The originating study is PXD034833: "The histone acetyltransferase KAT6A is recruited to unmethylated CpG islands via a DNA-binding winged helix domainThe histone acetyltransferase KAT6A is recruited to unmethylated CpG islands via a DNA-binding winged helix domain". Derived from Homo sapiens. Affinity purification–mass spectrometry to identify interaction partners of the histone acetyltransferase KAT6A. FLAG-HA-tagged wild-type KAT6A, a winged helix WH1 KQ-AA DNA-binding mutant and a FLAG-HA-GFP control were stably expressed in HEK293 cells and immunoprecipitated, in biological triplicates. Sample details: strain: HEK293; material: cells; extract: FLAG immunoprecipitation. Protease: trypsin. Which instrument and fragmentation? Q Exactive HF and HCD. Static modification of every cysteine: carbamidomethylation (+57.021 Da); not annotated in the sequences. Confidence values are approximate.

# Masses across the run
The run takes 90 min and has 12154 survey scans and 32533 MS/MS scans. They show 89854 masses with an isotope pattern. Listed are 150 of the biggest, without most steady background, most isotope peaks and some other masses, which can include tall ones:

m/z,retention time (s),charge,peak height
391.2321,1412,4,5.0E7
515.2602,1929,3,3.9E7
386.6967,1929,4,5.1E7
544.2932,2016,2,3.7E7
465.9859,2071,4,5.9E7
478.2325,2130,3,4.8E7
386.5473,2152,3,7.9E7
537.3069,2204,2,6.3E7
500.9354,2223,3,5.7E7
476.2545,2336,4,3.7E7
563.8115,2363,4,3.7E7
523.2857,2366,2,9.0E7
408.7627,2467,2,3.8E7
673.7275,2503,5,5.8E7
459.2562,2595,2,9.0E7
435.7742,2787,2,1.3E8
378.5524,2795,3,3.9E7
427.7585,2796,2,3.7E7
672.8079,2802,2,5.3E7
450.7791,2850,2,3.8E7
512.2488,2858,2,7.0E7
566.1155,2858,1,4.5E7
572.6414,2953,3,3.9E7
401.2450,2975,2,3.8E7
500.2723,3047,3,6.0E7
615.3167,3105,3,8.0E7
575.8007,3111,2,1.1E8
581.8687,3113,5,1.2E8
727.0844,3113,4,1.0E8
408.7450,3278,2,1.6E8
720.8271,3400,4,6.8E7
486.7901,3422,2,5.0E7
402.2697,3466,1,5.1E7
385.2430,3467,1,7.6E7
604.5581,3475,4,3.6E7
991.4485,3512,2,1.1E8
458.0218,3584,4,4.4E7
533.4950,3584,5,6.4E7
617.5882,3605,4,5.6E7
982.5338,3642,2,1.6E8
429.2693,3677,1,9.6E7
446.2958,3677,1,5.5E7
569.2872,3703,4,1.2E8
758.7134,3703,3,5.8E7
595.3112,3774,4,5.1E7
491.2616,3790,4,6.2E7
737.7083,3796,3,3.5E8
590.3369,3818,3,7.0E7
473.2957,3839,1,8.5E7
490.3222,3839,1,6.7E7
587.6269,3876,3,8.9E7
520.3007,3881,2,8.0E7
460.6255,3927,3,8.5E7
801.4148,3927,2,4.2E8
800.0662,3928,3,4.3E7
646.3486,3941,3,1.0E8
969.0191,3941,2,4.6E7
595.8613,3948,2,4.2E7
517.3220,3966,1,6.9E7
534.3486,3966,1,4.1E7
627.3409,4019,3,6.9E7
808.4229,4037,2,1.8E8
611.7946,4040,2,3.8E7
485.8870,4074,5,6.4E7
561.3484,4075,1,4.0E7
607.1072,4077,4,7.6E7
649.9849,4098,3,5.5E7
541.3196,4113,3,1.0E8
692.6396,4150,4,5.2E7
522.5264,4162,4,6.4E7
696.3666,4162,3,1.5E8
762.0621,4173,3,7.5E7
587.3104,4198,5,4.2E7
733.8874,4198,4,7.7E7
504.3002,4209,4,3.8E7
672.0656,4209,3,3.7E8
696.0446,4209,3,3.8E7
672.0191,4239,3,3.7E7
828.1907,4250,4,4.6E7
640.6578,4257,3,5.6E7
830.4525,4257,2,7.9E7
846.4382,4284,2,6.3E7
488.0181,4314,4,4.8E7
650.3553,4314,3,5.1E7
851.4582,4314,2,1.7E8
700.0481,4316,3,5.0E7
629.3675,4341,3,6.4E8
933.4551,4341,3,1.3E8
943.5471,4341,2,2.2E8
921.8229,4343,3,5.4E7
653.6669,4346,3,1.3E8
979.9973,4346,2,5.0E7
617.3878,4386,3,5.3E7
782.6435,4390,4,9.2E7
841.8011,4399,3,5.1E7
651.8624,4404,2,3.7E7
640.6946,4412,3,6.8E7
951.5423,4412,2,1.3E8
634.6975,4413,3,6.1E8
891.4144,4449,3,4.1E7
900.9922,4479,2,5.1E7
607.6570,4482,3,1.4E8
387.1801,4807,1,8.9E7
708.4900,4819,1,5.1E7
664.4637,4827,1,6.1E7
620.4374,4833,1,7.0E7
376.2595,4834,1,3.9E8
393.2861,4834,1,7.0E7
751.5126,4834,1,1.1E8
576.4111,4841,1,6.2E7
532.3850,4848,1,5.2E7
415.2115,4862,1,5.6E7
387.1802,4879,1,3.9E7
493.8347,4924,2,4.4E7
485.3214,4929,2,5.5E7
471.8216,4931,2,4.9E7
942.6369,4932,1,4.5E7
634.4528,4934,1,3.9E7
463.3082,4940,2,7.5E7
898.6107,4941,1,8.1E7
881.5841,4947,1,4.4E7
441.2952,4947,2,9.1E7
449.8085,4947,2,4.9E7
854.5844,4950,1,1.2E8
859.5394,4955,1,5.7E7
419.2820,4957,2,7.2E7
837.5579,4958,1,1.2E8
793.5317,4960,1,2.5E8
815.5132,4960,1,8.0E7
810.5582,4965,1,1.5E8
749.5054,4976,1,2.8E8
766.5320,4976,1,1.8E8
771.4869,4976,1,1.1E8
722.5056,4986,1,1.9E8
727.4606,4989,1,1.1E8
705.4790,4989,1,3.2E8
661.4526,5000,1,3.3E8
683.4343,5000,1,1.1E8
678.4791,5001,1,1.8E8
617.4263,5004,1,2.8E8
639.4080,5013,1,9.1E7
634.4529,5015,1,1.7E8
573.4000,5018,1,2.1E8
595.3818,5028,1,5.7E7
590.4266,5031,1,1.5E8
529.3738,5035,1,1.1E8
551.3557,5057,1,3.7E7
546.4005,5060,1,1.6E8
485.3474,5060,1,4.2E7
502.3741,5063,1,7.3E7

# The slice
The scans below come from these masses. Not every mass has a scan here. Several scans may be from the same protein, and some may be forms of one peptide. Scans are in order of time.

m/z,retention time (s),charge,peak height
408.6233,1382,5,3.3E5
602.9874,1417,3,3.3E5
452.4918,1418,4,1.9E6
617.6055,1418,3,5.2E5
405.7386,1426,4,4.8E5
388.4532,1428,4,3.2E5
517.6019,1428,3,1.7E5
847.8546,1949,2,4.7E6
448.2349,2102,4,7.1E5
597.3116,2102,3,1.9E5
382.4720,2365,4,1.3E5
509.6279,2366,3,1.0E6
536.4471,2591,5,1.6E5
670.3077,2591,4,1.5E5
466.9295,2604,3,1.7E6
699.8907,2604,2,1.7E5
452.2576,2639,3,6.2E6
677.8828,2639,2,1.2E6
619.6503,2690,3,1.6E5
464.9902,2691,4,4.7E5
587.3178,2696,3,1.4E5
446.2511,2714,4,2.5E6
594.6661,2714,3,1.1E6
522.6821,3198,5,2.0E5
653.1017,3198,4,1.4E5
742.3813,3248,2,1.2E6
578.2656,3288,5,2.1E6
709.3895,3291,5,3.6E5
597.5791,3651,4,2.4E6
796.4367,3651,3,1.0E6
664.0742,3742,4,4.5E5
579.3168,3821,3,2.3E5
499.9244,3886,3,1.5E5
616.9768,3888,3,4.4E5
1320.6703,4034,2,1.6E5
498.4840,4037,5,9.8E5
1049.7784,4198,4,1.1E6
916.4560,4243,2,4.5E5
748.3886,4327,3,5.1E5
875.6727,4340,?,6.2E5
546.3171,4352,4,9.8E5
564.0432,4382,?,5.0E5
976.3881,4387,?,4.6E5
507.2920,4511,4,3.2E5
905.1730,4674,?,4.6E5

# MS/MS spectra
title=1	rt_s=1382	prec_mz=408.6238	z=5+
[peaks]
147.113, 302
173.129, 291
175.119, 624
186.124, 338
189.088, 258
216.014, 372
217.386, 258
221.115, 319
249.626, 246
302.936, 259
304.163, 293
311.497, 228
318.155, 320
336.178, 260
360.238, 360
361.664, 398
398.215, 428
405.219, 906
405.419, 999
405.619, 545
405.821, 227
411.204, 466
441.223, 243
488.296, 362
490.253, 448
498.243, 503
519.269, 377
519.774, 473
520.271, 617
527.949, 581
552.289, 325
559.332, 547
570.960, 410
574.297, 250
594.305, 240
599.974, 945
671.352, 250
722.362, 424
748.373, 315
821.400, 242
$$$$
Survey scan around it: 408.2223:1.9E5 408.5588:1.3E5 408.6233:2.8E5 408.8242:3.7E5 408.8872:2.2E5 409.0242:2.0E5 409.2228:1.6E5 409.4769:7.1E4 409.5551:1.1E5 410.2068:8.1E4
Assignment: KLSELERPHKVSHGHER
Match probability: 0.99
Could also be: none
Source protein: Elongin-A (ELOA, Q14241)
Assignments:
- prec-NH3^5 iso1, 405.419
- y15+++, 599.974
- prec-NH3^5, 405.219
- y1, 175.119
- y13+++, 527.949
- prec-NH3^5 iso2, 405.619
- y4, 498.243
- y7++, 411.204
- y12+++, 490.253
- y14+++, 570.960
- y6++, 361.664
- y5++, 318.155
- y3++, 221.115
- y2, 304.163
- y4++, 249.626
- y3, 441.223
- y7, 821.400
- prec-NH3^5 iso3, 405.821

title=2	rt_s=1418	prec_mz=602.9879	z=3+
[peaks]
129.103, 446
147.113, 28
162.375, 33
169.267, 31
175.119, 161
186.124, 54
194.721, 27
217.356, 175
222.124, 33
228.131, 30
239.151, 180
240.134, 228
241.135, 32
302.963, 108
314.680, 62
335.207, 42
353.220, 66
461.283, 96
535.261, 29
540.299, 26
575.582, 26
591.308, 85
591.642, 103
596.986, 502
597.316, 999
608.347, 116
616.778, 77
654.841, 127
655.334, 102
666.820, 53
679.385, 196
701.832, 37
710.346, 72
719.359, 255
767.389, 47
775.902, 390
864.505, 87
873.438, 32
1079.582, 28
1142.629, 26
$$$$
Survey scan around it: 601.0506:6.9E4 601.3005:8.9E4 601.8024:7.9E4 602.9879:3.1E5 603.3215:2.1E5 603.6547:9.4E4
Assignment: QKIEDNSQGKAFASKR
Match probability: 0.99
Could also be: none
Source protein: Transcription factor E2F7 (E2F7, Q96AV8)
Assignments:
- y11++, 597.316
- prec-H2O+++, 596.986
- y14++, 775.902
- y13++, 719.359
- b2-NH3, 240.134
- y6, 679.385
- b2-H2O, 239.151
- y1, 175.119
- y12++, 654.841
- y5, 608.347
- y4, 461.283
- y8, 864.505
- b11-H2O++, 591.308
- b6-H2O, 710.346
- b3-NH3, 353.220
- internal GK, 186.124
- y14-NH3++, 767.389
- b2-NH3 iso1, 241.135
- y10, 1079.582
- y10++, 540.299

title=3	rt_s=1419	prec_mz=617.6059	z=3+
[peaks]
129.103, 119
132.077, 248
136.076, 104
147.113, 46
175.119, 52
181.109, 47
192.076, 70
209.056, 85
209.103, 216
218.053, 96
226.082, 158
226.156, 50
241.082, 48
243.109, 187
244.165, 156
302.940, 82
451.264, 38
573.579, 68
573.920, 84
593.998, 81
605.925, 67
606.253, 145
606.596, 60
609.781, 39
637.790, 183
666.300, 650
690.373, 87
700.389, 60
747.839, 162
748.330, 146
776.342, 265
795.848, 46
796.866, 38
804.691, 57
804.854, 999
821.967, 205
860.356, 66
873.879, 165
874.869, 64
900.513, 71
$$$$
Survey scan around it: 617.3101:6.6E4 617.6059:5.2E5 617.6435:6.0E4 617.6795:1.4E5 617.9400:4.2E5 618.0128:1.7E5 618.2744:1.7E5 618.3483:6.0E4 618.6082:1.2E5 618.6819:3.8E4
Assignment: NQGGYGGSSSSSSYGSGRR
Match probability: 0.90
Could also be: none
Source protein: Heterogeneous nuclear ribonucleoprotein A1 (HNRNPA1, P09651) (or a close relative)
Assignments:
- y17++, 804.854
- y14++, 666.300
- y16++, 776.342
- b2, 243.109
- y13++, 637.790
- y15++, 747.839
- b2-NH3, 226.082
- imm. Y, 136.076
- y1, 175.119
- y17-H2O++, 795.848

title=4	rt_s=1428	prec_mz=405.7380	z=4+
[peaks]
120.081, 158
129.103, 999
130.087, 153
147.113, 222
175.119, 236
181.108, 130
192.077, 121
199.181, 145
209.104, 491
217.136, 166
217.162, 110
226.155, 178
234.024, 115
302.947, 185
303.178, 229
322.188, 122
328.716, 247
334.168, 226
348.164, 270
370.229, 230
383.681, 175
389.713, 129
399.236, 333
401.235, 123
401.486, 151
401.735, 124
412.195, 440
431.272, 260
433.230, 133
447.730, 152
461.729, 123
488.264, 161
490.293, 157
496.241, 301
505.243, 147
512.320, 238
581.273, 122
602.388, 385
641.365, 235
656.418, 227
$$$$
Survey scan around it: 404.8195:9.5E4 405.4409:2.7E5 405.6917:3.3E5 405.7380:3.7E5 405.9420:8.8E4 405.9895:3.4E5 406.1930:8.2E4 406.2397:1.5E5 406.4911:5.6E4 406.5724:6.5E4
Assignment: RLEIEHSVPKKQR
Match probability: 0.99
Could also be: none
Source protein: Insulin-like growth factor 2 mRNA-binding protein 1 (IGF2BP1, Q9NZI8)
Assignments:
- b3, 399.236
- y3, 431.272
- y5++, 328.716
- b4, 512.320
- y1, 175.119
- b5, 641.365
- y2, 303.178
- y5, 656.418
- y8++, 490.293
- prec-NH3++++, 401.486
- b7++, 433.230
- b6++, 389.713
- prec-NH3++++ iso1, 401.735
- prec-H2O++++, 401.235

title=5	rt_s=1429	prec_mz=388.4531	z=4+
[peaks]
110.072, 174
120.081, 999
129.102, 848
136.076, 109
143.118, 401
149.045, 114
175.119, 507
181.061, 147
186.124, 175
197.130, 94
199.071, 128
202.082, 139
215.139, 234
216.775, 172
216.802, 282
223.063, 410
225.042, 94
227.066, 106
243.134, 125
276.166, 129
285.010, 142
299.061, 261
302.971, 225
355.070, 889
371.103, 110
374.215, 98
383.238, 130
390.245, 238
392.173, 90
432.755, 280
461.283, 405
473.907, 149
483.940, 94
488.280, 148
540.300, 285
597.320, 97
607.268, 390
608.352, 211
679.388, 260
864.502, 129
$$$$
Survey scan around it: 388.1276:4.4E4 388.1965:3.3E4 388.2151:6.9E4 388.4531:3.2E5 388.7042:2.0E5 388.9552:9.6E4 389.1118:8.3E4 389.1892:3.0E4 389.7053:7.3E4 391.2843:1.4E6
Against scan 2, this peptide measures about 256.16 Da lighter. The peaks in common include scan 2's y1, y4, y5, y6, y8, y10++ and y11++.
Assignment: IEDNSQGKAFASKR
Match probability: 0.99
Could also be: none
Source protein: Transcription factor E2F7 (E2F7, Q96AV8)
Assignments:
- imm. F, 120.081
- y1, 175.119
- y4, 461.283
- y10++, 540.300
- y8++, 432.755
- y6, 679.388
- y3, 390.245
- a2, 215.139
- y5, 608.352
- y8, 864.502
- b2, 243.134
- y11++, 597.320

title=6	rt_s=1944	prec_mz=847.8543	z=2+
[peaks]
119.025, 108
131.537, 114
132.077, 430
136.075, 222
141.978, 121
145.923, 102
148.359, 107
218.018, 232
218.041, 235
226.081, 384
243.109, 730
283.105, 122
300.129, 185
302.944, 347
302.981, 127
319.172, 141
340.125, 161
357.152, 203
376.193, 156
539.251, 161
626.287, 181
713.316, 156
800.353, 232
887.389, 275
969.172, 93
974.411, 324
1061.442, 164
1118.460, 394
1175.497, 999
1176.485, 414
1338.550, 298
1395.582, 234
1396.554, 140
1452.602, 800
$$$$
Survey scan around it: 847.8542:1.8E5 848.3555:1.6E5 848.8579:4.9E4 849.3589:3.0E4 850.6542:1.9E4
Assignment: NQGGYGGSSSSSSYGSGR
Match probability: 0.99
Could also be: none
Source protein: Heterogeneous nuclear ribonucleoprotein A1 (HNRNPA1, P09651) (or a close relative)
Assignments:
- y13, 1175.497
- y16, 1452.602
- b2, 243.109
- y12, 1118.460
- b2-NH3, 226.081
- y10, 974.411
- y14, 1338.550
- y9, 887.389
- y15, 1395.582
- y8, 800.353
- imm. Y, 136.075
- b4, 357.152
- b3, 300.129
- y6, 626.287
- y11, 1061.442
- b4-NH3, 340.125
- y5, 539.251
- y4, 376.193
- y7, 713.316
- y3, 319.172
- b3-NH3, 283.105

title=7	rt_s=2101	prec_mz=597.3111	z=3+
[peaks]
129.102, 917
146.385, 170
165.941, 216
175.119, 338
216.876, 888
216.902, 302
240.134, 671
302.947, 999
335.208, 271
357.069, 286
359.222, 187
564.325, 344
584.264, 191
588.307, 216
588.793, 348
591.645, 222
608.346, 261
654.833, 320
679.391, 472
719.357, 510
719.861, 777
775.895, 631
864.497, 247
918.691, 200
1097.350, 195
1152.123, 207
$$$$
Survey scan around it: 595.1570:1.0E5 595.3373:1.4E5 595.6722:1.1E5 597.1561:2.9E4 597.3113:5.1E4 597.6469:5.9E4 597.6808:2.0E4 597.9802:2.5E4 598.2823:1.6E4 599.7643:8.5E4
Compared with scan 2, this peptide measures about 17.03 Da lighter. Recurring here: that scan's y1, y5, y6, y8, y12++, y13++ and y14++.
Assignment: (-17.03)-QKIEDNSQGKAFASKR
Match probability: 0.90
Could also be: none
Source protein: Transcription factor E2F7 (E2F7, Q96AV8)
Assignments:
- y13++ iso1, 719.861
- b2, 240.134
- y14++, 775.895
- y13++, 719.357
- y6, 679.391
- y1, 175.119
- y12++, 654.833
- b3-H2O, 335.208
- y5, 608.346
- y8, 864.497
- prec-NH3+++, 591.645
- y11-H2O++, 588.307

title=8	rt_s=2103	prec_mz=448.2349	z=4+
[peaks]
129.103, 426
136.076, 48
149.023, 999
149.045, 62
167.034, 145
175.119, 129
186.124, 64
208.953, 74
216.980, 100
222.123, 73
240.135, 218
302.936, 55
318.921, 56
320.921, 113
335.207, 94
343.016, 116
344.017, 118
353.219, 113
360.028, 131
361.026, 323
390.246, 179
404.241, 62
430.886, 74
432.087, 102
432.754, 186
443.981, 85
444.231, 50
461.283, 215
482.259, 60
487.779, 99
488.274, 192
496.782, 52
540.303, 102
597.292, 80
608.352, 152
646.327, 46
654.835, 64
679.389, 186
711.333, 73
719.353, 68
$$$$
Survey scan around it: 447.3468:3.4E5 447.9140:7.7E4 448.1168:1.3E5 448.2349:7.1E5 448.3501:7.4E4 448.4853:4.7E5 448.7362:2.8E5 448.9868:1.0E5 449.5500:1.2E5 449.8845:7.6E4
The same neutral mass as scan 7, at another charge and at about the same time. The peaks in common include scan 7's b2, y1, y5, y6, y12++ and y13++.
Assignment: (-17.03)-QKIEDNSQGKAFASKR
Match probability: 0.99
Could also be: none
Source protein: Transcription factor E2F7 (E2F7, Q96AV8)
Assignments:
- b2, 240.135
- y4, 461.283
- y9-NH3++, 488.274
- y8++, 432.754
- y6, 679.389
- y3, 390.246
- y5, 608.352
- y1, 175.119
- b3, 353.219
- y10++, 540.303
- y9-H2O++, 487.779
- b3-H2O, 335.207
- prec-NH3++++, 443.981
- b5, 597.292
- b2-H2O, 222.123
- b6, 711.333
- y13++, 719.353
- y12++, 654.835
- internal GK, 186.124
- y7++, 404.241
- b4, 482.259
- y9++, 496.782
- prec-NH3++++ iso1, 444.231
- y12-NH3++, 646.327

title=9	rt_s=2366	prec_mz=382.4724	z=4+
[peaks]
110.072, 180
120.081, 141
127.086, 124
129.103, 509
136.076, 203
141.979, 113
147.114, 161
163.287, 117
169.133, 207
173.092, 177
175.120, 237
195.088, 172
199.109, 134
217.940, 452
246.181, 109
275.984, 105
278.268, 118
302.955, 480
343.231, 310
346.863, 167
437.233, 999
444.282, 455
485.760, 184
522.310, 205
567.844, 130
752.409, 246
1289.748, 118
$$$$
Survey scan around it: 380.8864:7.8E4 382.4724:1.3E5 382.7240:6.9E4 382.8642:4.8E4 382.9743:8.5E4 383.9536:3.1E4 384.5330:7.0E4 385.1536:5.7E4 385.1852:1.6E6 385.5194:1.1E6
Assignment: KFTPERNPITPVK
Match probability: 0.99
Could also be: none
Source protein: Transcription factor E2F7 (E2F7, Q96AV8)
Assignments:
- b7++, 437.233
- y1-H2O, 129.103
- y4, 444.282
- y3, 343.231
- b8++, 485.760
- y1, 147.114
- imm. F, 120.081
- y2, 246.181

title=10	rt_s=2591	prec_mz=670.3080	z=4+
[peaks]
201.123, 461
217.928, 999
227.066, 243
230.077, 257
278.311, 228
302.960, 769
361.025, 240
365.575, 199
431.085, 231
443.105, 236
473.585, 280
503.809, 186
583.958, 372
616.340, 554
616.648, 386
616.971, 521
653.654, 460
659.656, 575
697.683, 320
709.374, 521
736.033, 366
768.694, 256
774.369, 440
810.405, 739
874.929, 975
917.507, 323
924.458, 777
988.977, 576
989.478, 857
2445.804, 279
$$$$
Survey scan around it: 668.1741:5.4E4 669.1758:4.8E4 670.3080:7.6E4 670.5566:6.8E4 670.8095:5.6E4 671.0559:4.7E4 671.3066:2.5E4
Assignment: (+42.01)-SDNDDIEVESDADKRAHHNALER
Match probability: 0.90
Could also be: none
Source protein: Isoform 2 of Protein max (MAX, P61244-2)
Assignments:
- y15++, 874.929
- y17++ iso1, 989.478
- y16++, 924.458
- y14++, 810.405
- y17++, 988.977
- y17+++, 659.656
- y10++, 616.340
- y12++, 709.374
- y16+++, 616.648
- b2-H2O, 227.066

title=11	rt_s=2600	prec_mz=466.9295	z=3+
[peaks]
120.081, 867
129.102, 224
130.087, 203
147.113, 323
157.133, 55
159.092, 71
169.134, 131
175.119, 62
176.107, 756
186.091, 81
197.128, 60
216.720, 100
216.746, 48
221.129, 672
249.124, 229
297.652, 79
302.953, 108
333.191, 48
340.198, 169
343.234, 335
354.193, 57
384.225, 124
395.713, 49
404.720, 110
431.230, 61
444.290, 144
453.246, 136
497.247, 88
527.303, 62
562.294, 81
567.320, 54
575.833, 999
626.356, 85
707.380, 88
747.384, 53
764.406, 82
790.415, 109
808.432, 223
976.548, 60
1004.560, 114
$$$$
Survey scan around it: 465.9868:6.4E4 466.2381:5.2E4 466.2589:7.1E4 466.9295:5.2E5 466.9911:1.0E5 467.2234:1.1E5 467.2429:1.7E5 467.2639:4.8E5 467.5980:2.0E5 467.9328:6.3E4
Assignment: FTPERNPITPVK
Match probability: 0.99
Could also be: none
Source protein: Transcription factor E2F7 (E2F7, Q96AV8)
Assignments:
- y10++, 575.833
- imm. F, 120.081
- a2, 221.129
- y3, 343.234
- y1, 147.113
- b2, 249.124
- y1-H2O, 129.102
- y1-NH3, 130.087
- internal PV-CO, 169.134
- y10+++, 384.225
- internal PERNPI, 707.380
- internal PERN, 497.247
- y11++, 626.356
- y9++, 527.303
- internal PV, 197.128
- y10-NH3++, 567.320

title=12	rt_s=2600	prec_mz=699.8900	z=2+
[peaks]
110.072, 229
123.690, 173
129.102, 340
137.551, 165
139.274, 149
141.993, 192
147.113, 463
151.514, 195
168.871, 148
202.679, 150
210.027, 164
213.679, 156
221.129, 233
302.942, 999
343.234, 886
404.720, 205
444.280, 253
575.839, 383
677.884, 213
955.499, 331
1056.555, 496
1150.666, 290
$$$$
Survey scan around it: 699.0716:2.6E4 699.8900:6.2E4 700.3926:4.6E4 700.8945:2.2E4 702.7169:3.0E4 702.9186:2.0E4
Same neutral mass as scan 11, in a different charge state and at about the same time. Shared peaks include scan 11's y1, y3 and y10++.
Assignment: FTPERNPITPVK
Match probability: 0.90
Could also be: none
Source protein: Transcription factor E2F7 (E2F7, Q96AV8)
Assignments:
- y3, 343.234
- b9, 1056.555
- y1, 147.113
- y10++, 575.839
- y1-H2O, 129.102
- b8, 955.499
- y10, 1150.666
- y4, 444.280
- a2, 221.129

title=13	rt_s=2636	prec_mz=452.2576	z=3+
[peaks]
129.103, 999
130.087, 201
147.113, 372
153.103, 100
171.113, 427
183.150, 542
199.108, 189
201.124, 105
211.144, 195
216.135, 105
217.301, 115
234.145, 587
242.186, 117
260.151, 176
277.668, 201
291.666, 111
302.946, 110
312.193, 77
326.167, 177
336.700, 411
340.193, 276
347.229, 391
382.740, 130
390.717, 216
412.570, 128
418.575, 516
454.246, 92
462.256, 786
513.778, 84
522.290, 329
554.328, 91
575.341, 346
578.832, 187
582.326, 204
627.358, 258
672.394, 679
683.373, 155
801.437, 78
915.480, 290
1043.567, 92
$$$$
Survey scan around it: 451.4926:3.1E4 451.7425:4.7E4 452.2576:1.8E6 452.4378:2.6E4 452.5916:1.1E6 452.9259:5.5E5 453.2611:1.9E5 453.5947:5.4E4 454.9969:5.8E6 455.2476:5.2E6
Assignment: TPIKNEPIDLSK
Match probability: 0.99
Could also be: none
Source protein: Transcription factor E2F7 (E2F7, Q96AV8)
Assignments:
- y1-H2O, 129.103
- y4, 462.256
- y6, 672.394
- y2, 234.145
- internal PI-CO, 183.150
- y11+++, 418.575
- a2, 171.113
- y6++, 336.700
- y3, 347.229
- y1, 147.113
- y5, 575.341
- y9++, 522.290
- y8, 915.480
- y11++, 627.358
- b7++, 390.717
- internal PIKNE, 582.326
- b5++, 277.668
- y1-NH3, 130.087
- internal PI, 211.144
- b2, 199.108
- y10++, 578.832
- b6, 683.373
- internal IK, 242.186
- internal LS, 201.124
- y2-H2O, 216.135
- y9, 1043.567
- b5, 554.328
- y9-NH3++, 513.778
- y7, 801.437
- b3, 312.193

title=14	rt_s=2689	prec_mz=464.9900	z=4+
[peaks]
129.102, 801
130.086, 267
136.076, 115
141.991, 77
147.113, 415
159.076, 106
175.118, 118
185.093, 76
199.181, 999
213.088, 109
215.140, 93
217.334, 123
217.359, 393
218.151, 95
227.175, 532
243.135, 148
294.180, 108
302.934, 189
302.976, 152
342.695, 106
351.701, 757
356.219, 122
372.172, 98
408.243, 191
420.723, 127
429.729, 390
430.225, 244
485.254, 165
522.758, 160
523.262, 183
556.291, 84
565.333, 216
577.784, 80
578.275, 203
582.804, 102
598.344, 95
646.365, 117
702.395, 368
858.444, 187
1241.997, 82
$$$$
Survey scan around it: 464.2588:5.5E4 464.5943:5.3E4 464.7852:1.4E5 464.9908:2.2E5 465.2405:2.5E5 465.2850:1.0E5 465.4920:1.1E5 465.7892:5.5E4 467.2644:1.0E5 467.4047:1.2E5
Assignment: ILIEESQDAPDHSKFK
Match probability: 0.90
Could also be: none
Source protein: Transcription factor E2F7 (E2F7, Q96AV8)
Assignments:
- a2, 199.181
- y1-H2O, 129.102
- b2, 227.175
- y1, 147.113
- y7++, 429.729
- y1-NH3, 130.086
- y10-NH3++, 578.275
- y7, 858.444
- y9++ iso1, 523.262
- y9++, 522.758
- internal IE, 243.135
- y7-H2O++, 420.723
- internal LIE, 356.219
- y5, 646.365
- internal PD, 213.088
- y2, 294.180
- b5, 598.344
- internal IE-CO, 215.140
- y10-H2O++, 577.784
- internal PD-CO, 185.093

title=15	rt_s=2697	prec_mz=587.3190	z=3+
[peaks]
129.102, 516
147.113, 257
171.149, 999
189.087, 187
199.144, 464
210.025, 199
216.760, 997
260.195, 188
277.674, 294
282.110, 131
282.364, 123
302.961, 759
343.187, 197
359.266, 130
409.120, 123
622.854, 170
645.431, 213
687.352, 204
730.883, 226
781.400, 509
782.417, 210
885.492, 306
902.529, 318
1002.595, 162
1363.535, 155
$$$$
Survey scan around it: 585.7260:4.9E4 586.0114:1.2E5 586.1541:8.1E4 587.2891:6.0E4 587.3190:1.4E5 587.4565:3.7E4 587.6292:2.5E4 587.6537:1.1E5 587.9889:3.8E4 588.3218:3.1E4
Assignment: VVTSEDQVQEGTKVLK
Match probability: 0.99
Could also be: none
Source protein: Cytoskeleton-associated protein 2 (CKAP2, Q8WWK9)
Assignments:
- a2, 171.149
- y1-H2O, 129.102
- y14++, 781.400
- b2, 199.144
- y8, 902.529
- y1, 147.113
- y13++, 730.883
- y6, 645.431
- y2, 260.195
- internal TS, 189.087
- y11++, 622.854
- y3, 359.266

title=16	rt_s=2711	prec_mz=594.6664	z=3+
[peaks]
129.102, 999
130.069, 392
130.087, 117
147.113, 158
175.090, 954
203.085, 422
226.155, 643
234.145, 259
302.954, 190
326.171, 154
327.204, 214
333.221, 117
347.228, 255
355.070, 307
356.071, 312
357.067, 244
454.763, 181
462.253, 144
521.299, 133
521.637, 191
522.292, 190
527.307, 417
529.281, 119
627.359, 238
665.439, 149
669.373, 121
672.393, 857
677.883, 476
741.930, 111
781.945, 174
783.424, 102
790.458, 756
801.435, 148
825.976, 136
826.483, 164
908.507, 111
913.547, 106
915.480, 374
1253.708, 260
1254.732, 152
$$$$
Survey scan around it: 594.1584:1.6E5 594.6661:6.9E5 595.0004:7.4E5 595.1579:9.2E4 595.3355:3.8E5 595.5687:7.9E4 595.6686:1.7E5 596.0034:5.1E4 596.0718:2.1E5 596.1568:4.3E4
Relative to scan 13, the neutral mass is about 427.23 Da heavier. Recurring here: scan 13's y2, y3, y4, y6, y7, y8, y9++ and y11++.
Assignment: MAPKTPIKNEPIDLSK
Match probability: 0.99
Could also be: none
Source protein: Transcription factor E2F7 (E2F7, Q96AV8)
Assignments:
- y1-H2O, 129.102
- a2, 175.090
- y6, 672.393
- y14++, 790.458
- internal PK, 226.155
- y12++, 677.883
- b2, 203.085
- y14+++, 527.307
- y8, 915.480
- y11, 1253.708
- y2, 234.145
- y3, 347.228
- y11++, 627.359
- internal PKT, 327.204
- y9++, 522.292
- y14-NH3++, 781.945
- y15++ iso1, 826.483
- y1, 147.113
- internal PID, 326.171
- internal PKTPIK, 665.439
- y7, 801.435
- y4, 462.253
- y15++, 825.976
- y12-NH3++, 669.373
- b5, 529.281
- y1-NH3, 130.087
- y13++, 741.930
- y7-H2O, 783.424

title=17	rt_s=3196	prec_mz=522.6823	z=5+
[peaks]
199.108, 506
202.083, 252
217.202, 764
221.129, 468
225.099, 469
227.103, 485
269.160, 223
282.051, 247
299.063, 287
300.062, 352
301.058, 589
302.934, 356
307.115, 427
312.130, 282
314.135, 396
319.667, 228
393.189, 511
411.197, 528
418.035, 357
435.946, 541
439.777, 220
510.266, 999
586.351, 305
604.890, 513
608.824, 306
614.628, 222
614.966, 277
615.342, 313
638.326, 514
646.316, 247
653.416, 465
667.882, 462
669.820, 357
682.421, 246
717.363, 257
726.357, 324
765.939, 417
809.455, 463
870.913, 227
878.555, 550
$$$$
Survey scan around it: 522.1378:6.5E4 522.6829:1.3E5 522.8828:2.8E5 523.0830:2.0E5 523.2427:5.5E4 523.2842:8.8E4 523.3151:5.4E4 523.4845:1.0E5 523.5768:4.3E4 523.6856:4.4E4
Assignment: SHSVVQQPESPVYVGHPVSVVKLH
Match probability: 0.99
Could also be: none
Source protein: Transcription factor E2F7 (E2F7, Q96AV8)
Assignments:
- b5, 510.266
- y8, 878.555
- b4, 411.197
- b6, 638.326
- b4-H2O, 393.189
- internal PE-CO, 199.108
- internal PE, 227.103
- b2, 225.099
- y15++, 809.455
- y12++, 667.882
- y14++, 765.939
- internal PES, 314.135
- y17+++, 615.342
- y11++, 586.351
- b3, 312.130
- y6, 682.421
- b6++, 319.667
- y2, 269.160
- y8++, 439.777

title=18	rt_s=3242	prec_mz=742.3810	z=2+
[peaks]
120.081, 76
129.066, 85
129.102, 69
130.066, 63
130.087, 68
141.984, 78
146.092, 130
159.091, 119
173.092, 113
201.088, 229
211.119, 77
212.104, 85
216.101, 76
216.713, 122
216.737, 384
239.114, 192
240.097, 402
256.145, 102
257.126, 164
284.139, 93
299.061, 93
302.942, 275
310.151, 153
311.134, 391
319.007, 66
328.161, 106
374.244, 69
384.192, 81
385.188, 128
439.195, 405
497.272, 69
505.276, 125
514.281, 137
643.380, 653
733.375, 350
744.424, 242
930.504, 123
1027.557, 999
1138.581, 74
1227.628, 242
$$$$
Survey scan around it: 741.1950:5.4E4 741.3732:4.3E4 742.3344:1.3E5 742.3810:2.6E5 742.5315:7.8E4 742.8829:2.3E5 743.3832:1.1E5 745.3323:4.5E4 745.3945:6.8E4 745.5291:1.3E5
Assignment: QQAEPWTPTANLK
Match probability: 0.99
Could also be: none
Source protein: Transcription factor E2F7 (E2F7, Q96AV8)
Assignments:
- y9, 1027.557
- y6, 643.380
- b4-H2O, 439.195
- b2-NH3, 240.097
- b3-NH3, 311.134
- prec-H2O++, 733.375
- y11, 1227.628
- y7, 744.424
- internal AE, 201.088
- b2-H2O, 239.114
- b2, 257.126
- b3-H2O, 310.151
- y9++, 514.281
- internal PWT, 385.188
- y9-H2O++, 505.276
- y8, 930.504
- imm. W, 159.091
- internal TA, 173.092
- b3, 328.161
- internal PW-CO, 256.145
- internal PW, 284.139
- y10-H2O, 1138.581
- y1-H2O, 129.102
- internal PTANL, 497.272
- y3, 374.244
- y1-NH3, 130.087

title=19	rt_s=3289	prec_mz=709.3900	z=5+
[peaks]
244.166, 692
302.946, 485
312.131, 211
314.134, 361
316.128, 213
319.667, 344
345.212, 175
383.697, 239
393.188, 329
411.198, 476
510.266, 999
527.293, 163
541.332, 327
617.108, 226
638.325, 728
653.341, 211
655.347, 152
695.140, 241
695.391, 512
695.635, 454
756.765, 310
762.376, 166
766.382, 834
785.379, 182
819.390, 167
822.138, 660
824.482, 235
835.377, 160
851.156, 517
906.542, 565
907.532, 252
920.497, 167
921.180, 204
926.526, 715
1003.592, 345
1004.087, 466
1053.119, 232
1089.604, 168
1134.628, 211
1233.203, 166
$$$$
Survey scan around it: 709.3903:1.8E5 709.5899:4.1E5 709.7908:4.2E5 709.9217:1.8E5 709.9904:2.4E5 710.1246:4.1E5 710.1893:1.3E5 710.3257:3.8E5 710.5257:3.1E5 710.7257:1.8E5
Compared with scan 17, the neutral mass is about 933.54 Da heavier. Recurring here: scan 17's b3, b4, b5, b6 and b6++. Moved by the same mass, divided by the ion's charge: scan 17's y8++ to 906.542 (y17++ here), y11++ to 1053.119 (y20++ here), y12++ to 1134.628 (y21++ here), y17+++ to 926.526 (y26+++ here).
Assignment: SHSVVQQPESPVYVGHPVSVVKLHQSPVPVTPK
Match probability: 0.99
Could also be: none
Source protein: Transcription factor E2F7 (E2F7, Q96AV8)
Assignments:
- b5, 510.266
- b7, 766.382
- b6, 638.325
- y26+++, 926.526
- y2, 244.166
- y23+++, 822.138
- y17++, 906.542
- y24+++, 851.156
- b4, 411.198
- y19++ iso1, 1004.087
- internal PES, 314.134
- y19++, 1003.592
- b6++, 319.667
- b4-H2O, 393.188
- y5, 541.332
- y21+++, 756.765
- b7++, 383.697
- y8, 824.482
- y20++, 1053.119
- b3, 312.131
- internal PVYVGH, 653.341
- y21++, 1134.628
- y3, 345.212
- y10, 1089.604

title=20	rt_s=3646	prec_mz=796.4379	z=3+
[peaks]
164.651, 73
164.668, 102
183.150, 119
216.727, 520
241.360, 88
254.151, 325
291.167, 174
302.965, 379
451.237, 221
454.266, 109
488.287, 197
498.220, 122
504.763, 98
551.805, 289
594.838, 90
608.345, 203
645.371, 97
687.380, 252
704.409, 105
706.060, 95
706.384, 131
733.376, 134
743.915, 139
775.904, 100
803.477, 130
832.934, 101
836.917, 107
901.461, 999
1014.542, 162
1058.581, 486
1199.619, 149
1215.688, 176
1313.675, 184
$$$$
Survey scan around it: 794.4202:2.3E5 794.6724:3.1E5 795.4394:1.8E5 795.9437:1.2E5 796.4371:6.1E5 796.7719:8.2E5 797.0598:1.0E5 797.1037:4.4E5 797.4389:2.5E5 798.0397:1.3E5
Assignment: ASIPLKDIHVNGQLPAAEEISGK
Match probability: 0.90
Could also be: none
Source protein: Transcription factor E2F7 (E2F7, Q96AV8)
Assignments:
- y9, 901.461
- y20++, 1058.581
- b3-H2O, 254.151
- b13++, 687.380
- y9++, 451.237
- b9++, 488.287
- y13, 1313.675
- y3, 291.167
- y10, 1014.542
- y12, 1199.619
- b14++, 743.915
- y7, 733.376
- internal PAAEE, 498.220
- internal PLKD, 454.266
- internal PLKDIH, 704.409
- b11++, 594.838

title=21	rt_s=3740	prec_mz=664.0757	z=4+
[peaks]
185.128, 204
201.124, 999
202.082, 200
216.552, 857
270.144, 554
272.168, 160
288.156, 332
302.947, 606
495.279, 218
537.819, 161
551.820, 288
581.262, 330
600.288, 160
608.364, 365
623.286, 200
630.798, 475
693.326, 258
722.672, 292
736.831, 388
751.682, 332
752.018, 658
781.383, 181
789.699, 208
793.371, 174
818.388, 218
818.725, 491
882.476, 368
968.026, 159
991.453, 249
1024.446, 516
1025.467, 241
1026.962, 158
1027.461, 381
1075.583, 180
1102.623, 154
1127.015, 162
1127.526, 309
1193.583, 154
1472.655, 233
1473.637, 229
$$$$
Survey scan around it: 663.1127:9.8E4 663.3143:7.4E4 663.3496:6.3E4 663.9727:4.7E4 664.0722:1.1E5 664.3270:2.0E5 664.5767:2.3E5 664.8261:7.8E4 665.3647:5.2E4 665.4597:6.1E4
Assignment: SLSLSLADSGHLPDVHGFNSYGSHR
Match probability: 0.99
Could also be: none
Source protein: Plakophilin-3 (PKP3, Q9Y446)
Assignments:
- b2, 201.124
- y21+++ iso1, 752.018
- b3-H2O, 270.144
- y9, 1024.446
- y23+++ iso1, 818.725
- y11++, 630.798
- y13++, 736.831
- y19++ iso1, 1027.461
- b3, 288.156
- y21+++, 751.682
- y10++, 581.262
- y21++ iso1, 1127.526
- y20+++, 722.672
- y18++, 991.453
- y13, 1472.655
- y23+++, 818.388
- internal LA, 185.128
- internal NS, 202.082
- b23+++, 781.383
- y14++, 793.371
- y21++, 1127.015
- y19++, 1026.962

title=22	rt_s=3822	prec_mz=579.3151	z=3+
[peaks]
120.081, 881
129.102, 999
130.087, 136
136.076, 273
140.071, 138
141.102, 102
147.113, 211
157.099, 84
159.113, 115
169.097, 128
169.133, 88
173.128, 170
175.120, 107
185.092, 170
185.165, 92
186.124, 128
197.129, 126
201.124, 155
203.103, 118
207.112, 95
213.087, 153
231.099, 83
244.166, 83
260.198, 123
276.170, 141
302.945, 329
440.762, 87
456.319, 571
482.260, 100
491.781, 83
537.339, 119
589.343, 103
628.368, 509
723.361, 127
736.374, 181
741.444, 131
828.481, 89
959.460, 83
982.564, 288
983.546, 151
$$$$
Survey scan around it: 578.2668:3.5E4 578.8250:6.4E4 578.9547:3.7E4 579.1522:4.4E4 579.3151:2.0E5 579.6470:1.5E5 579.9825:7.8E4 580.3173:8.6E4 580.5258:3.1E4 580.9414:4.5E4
Assignment: ETFFKTPGSLGDPVLK
Match probability: 0.99
Could also be: none
Source protein: Transcription factor E2F7 (E2F7, Q96AV8)
Assignments:
- y1-H2O, 129.102
- imm. F, 120.081
- y4, 456.319
- y6, 628.368
- y10, 982.564
- y1, 147.113
- b6-H2O, 736.374
- internal SL-CO, 173.128
- internal SL, 201.124
- b2-H2O, 213.087
- internal FK, 276.170
- y1-NH3, 130.087
- y7, 741.444
- internal PV, 197.129
- y2, 260.198
- a2, 203.103
- y8, 828.481
- internal PV-CO, 169.133
- y10++, 491.781
- b2, 231.099

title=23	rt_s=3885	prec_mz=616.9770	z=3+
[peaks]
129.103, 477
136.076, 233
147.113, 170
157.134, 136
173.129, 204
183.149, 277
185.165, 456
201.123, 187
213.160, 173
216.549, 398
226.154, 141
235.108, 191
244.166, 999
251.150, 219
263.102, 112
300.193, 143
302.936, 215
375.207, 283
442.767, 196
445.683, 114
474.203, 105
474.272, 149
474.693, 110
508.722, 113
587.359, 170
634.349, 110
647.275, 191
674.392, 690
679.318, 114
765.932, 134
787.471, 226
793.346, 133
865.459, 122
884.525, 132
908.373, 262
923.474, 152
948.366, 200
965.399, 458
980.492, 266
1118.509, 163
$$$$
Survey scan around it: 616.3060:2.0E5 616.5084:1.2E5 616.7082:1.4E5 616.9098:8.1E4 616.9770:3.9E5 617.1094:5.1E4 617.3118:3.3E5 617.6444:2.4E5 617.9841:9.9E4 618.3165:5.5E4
Assignment: QSREYEDGPLSLVMPK
Match probability: 0.99
Could also be: none
Source protein: Transcription factor E2F7 (E2F7, Q96AV8)
Assignments:
- y2, 244.166
- y6, 674.392
- y1-H2O, 129.103
- b8, 965.399
- internal LV-CO, 185.165
- y3, 375.207
- b7, 908.373
- imm. Y, 136.076
- y7, 787.471
- internal LS-CO, 173.129
- b8-NH3, 948.366
- y8++, 442.767
- b5-NH3, 647.275
- internal LS, 201.123
- internal LV, 213.160
- y1, 147.113
- y5, 587.359
- y4, 474.272
- internal SLV, 300.193
- y2-H2O, 226.154
- b6, 793.346
- y8, 884.525
- b12-H2O++, 679.318
- b7-H2O++, 445.683
- b8-NH3++, 474.693

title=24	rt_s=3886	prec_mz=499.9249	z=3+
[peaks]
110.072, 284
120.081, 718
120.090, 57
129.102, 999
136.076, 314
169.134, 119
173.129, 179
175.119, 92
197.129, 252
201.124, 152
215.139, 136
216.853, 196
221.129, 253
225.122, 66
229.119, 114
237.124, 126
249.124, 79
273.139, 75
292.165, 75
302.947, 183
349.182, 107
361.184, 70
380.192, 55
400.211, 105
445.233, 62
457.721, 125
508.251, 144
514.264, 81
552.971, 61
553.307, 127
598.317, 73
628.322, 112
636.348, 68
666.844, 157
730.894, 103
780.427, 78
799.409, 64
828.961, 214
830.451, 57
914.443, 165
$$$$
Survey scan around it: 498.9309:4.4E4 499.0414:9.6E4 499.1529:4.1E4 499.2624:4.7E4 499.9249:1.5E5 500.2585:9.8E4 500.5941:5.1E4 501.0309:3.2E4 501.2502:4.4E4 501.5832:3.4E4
Assignment: ELDLIDYKFGER
Match probability: 0.99
Could also be: none
Source protein: Transcription factor E2F7 (E2F7, Q96AV8)
Assignments:
- imm. F, 120.081
- imm. Y, 136.076
- y7, 914.443
- y4, 508.251
- a2, 215.139
- y7++, 457.721
- y10++, 628.322
- y6++, 400.211
- y1, 175.119
- y8++, 514.264
- y3, 361.184
- y5, 636.348
- b2-H2O, 225.122
- y6, 799.409

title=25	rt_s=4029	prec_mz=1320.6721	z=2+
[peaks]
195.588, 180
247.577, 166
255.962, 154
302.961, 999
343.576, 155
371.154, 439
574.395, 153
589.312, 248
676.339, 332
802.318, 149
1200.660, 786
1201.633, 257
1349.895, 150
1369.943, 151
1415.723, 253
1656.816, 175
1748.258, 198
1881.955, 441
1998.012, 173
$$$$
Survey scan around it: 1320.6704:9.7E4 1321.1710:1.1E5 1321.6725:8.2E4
Assignment: SSTLPSADPQLQSQPSLNLSPVMSR
Match probability: 0.60
Could also be: anything else (0.40)
Source protein: Transcription factor E2F7 (E2F7, Q96AV8), if the peptide is right
Assignments:
- y11, 1200.660
- y17, 1881.955
- internal PSAD, 371.154
- y6, 676.339
- y13, 1415.723
- y5, 589.312

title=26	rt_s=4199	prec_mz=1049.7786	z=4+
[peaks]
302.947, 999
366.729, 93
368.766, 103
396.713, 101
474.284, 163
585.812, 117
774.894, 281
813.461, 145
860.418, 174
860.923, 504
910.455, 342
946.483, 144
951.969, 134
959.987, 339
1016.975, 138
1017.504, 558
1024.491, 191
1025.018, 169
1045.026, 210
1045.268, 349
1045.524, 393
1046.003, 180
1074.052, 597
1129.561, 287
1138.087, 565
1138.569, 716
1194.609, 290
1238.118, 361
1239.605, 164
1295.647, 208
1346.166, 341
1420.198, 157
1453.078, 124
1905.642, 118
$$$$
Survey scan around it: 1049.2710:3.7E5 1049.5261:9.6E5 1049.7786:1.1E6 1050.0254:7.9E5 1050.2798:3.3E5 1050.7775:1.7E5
Assignment: GLFRPIENKDDAFTDSLQLDVVGDSAVDEFEKQRPSR picked at isotope +2
Match probability: 0.90
Could also be: none
Source protein: Transcription factor E2F7 (E2F7, Q96AV8)
Assignments:
- b20++, 1138.569
- y19++, 1074.052
- y20++, 1138.087
- y18++, 1017.504
- y15++, 860.923
- prec-NH3++++ iso2, 1045.524
- y22++, 1238.118
- prec-NH3++++ iso1, 1045.268
- y16++, 910.455
- y24++, 1346.166
- y17++, 959.987
- y21++, 1194.609
- b20-H2O++, 1129.561
- y13++, 774.894
- prec-NH3++++, 1045.026
- y23++, 1295.647
- b18++, 1024.491
- b15++, 860.418
- b4, 474.284
- b7, 813.461
- b17-NH3++, 951.969
- b10++, 585.812

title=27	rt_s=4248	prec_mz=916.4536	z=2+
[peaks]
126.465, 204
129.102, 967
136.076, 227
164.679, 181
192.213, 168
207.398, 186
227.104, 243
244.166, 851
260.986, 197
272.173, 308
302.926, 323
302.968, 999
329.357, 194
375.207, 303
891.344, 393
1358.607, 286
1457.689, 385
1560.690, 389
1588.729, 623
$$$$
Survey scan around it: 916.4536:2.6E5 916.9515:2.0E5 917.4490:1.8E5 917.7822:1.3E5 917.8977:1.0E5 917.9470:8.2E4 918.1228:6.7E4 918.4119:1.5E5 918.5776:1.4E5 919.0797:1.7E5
Against scan 23, the neutral mass is about 17.02 Da lighter. Shared peaks include scan 23's y2 and y3. Shifted by that mass: scan 23's b7 to 891.344.
Assignment: (-17.03)-QSREYEDGPLSLVMPK
Match probability: 0.90
Could also be: none
Source protein: Transcription factor E2F7 (E2F7, Q96AV8)
Assignments:
- y1-H2O, 129.102
- y2, 244.166
- b14, 1588.729
- b7, 891.344
- b13, 1457.689
- y3, 375.207
- b12, 1358.607
- imm. Y, 136.076

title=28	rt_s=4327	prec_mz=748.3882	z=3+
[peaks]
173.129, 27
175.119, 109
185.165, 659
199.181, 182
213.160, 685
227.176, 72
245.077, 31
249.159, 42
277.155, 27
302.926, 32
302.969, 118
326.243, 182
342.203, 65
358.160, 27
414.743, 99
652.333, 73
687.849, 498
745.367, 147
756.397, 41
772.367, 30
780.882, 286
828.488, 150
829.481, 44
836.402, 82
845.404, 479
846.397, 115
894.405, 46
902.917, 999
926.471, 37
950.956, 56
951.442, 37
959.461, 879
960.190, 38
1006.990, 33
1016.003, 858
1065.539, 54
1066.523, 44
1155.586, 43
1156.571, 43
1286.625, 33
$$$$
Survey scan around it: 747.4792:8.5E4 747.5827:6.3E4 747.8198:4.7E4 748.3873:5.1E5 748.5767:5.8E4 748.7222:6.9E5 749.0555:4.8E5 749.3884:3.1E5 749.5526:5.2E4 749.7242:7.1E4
Assignment: LVILDEADAMTQDAQNALRR
Match probability: 0.99
Could also be: none
Source protein: Replication factor C subunit 5 (RFC5, P40937)
Assignments:
- y16++, 902.917
- y17++, 959.461
- y18++, 1016.003
- b2, 213.160
- a2, 185.165
- y12++, 687.849
- y15++, 845.404
- y14++, 780.882
- internal IL-CO, 199.181
- b3, 326.243
- y7, 828.488
- y13++, 745.367
- y1, 175.119
- y7++, 414.743
- y15-H2O++, 836.402
- y11++, 652.333
- internal IL, 227.176
- internal ILD, 342.203
- y17-NH3++, 950.956
- y19++, 1065.539
- y16-NH3++, 894.405
- y10-NH3, 1155.586
- y8-NH3, 926.471
- y11-NH3, 1286.625
- y18-H2O++, 1006.990
- internal DE, 245.077
- y14-NH3++, 772.367
- internal LDE, 358.160

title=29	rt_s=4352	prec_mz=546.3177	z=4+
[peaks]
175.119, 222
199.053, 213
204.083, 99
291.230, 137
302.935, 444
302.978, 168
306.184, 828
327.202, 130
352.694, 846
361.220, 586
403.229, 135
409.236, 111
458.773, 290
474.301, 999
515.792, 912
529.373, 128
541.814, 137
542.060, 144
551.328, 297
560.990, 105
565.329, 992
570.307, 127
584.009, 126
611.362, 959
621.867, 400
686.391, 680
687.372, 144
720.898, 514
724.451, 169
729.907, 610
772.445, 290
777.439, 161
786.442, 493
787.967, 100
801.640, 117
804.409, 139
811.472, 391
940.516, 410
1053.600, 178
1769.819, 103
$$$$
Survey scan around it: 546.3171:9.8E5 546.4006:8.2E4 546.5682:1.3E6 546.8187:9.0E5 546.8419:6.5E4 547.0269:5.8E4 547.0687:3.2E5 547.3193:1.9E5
Assignment: RRIYDIVNVLESLHLVSR
Match probability: 0.99
Could also be: none
Source protein: Transcription factor E2F7 (E2F7, Q96AV8)
Assignments:
- y4, 474.301
- b9++, 565.329
- y5, 611.362
- b8++, 515.792
- b5++, 352.694
- y5++, 306.184
- b11++, 686.391
- b12++, 729.907
- y3, 361.220
- b12-H2O++, 720.898
- b13++, 786.442
- y8, 940.516
- b10++, 621.867
- y7, 811.472
- b7++, 458.773
- y1, 175.119
- y9, 1053.600
- y6, 724.451
- b13-H2O++, 777.439
- prec-NH3++++, 542.060
- prec-H2O++++, 541.814
- internal IVN, 327.202
- b6++, 409.236

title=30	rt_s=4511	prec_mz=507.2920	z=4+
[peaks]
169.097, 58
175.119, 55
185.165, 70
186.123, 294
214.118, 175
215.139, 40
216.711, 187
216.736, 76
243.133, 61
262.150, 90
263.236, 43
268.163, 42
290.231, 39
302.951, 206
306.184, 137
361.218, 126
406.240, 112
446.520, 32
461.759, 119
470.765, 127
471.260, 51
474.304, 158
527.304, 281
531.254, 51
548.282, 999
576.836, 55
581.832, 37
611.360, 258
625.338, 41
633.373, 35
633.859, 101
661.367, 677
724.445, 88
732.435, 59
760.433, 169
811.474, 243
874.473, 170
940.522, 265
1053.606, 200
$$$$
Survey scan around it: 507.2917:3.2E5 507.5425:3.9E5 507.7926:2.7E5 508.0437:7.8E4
Compared with scan 29, the neutral mass is about 156.10 Da lighter. The peaks in common include that scan's y3, y4, y5, y5++, y6, y7, y8 and y9.
Assignment: RIYDIVNVLESLHLVSR
Match probability: 0.99
Could also be: none
Source protein: Transcription factor E2F7 (E2F7, Q96AV8)
Assignments:
- b4, 548.282
- b5, 661.367
- internal VN-CO, 186.123
- y9++, 527.304
- y8, 940.522
- y5, 611.360
- y7, 811.474
- y9, 1053.606
- internal VN, 214.118
- b7, 874.473
- b6, 760.433
- y4, 474.304
- y5++, 306.184
- y8++, 470.765
- y3, 361.218
- y8-H2O++, 461.759
- y7++, 406.240
- y11++, 633.859
- y2, 262.150
- y6, 724.445
- internal LE, 243.133
- a6, 732.435
- y1, 175.119
- y10++, 576.836
- b4-NH3, 531.254
- y11-NH3++, 625.338
- internal LE-CO, 215.139
- a5, 633.373

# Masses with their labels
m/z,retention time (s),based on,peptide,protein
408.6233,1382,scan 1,KLSELERPHKVSHGHER,ELOA
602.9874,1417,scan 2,QKIEDNSQGKAFASKR,E2F7
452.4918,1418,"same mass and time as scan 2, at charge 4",QKIEDNSQGKAFASKR,E2F7
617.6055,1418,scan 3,NQGGYGGSSSSSSYGSGRR,HNRNPA1 (or a close relative)
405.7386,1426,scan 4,RLEIEHSVPKKQR,IGF2BP1
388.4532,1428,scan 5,IEDNSQGKAFASKR,E2F7
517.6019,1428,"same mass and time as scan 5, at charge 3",IEDNSQGKAFASKR,E2F7
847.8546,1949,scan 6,NQGGYGGSSSSSSYGSGR,HNRNPA1 (or a close relative)
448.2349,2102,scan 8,(-17.03)-QKIEDNSQGKAFASKR,E2F7
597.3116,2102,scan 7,(-17.03)-QKIEDNSQGKAFASKR,E2F7
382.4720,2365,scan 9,KFTPERNPITPVK,E2F7
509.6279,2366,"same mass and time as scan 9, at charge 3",KFTPERNPITPVK,E2F7
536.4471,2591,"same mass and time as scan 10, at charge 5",(+42.01)-SDNDDIEVESDADKRAHHNALER,MAX
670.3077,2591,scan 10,(+42.01)-SDNDDIEVESDADKRAHHNALER,MAX
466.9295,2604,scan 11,FTPERNPITPVK,E2F7
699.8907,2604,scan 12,FTPERNPITPVK,E2F7
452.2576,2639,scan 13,TPIKNEPIDLSK,E2F7
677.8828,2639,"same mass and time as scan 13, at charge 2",TPIKNEPIDLSK,E2F7
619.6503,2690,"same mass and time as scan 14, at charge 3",ILIEESQDAPDHSKFK,E2F7
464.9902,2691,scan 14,ILIEESQDAPDHSKFK,E2F7
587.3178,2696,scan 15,VVTSEDQVQEGTKVLK,CKAP2
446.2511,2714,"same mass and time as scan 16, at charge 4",MAPKTPIKNEPIDLSK,E2F7
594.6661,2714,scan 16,MAPKTPIKNEPIDLSK,E2F7
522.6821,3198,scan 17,SHSVVQQPESPVYVGHPVSVVKLH,E2F7
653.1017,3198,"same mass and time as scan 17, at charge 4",SHSVVQQPESPVYVGHPVSVVKLH,E2F7
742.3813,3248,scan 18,QQAEPWTPTANLK,E2F7
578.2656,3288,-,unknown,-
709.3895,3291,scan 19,SHSVVQQPESPVYVGHPVSVVKLHQSPVPVTPK,E2F7
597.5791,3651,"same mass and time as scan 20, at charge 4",ASIPLKDIHVNGQLPAAEEISGK,E2F7
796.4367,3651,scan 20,ASIPLKDIHVNGQLPAAEEISGK,E2F7
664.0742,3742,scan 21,SLSLSLADSGHLPDVHGFNSYGSHR,PKP3
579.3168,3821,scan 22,ETFFKTPGSLGDPVLK,E2F7
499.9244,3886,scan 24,ELDLIDYKFGER,E2F7
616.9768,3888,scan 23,QSREYEDGPLSLVMPK,E2F7
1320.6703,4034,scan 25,SSTLPSADPQLQSQPSLNLSPVMSR (uncertain),"E2F7, if the peptide is right"
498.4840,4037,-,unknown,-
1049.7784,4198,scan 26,GLFRPIENKDDAFTDSLQLDVVGDSAVDEFEKQRPSR picked at isotope +2,E2F7
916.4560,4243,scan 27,(-17.03)-QSREYEDGPLSLVMPK,E2F7
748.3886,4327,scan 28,LVILDEADAMTQDAQNALRR,RFC5
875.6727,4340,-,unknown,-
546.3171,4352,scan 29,RRIYDIVNVLESLHLVSR,E2F7
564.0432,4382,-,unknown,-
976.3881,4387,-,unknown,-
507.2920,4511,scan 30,RIYDIVNVLESLHLVSR,E2F7
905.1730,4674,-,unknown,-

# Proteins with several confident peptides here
- Scans 2, 5, 7, 8, 9, 11, 12, 13, 14, 16, 17, 18, 19, 20, 22, 23, 24, 26, 27, 29 and 30: 17 peptides of Transcription factor E2F7 (E2F7, Q96AV8). These scans cover residues 41-56, 59-71, 76-88, 106-142, 184-201, 242-253, 314-329, 454-469, 613-628, 646-668, 831-863 and 871-886 of its 911 residues. Scan 25 may belong here too.
- Scans 3 and 6: 2 peptides of Heterogeneous nuclear ribonucleoprotein A1 (HNRNPA1, P09651). These scans cover residues 353-371 of its 372 residues. Each could also come from a close relative.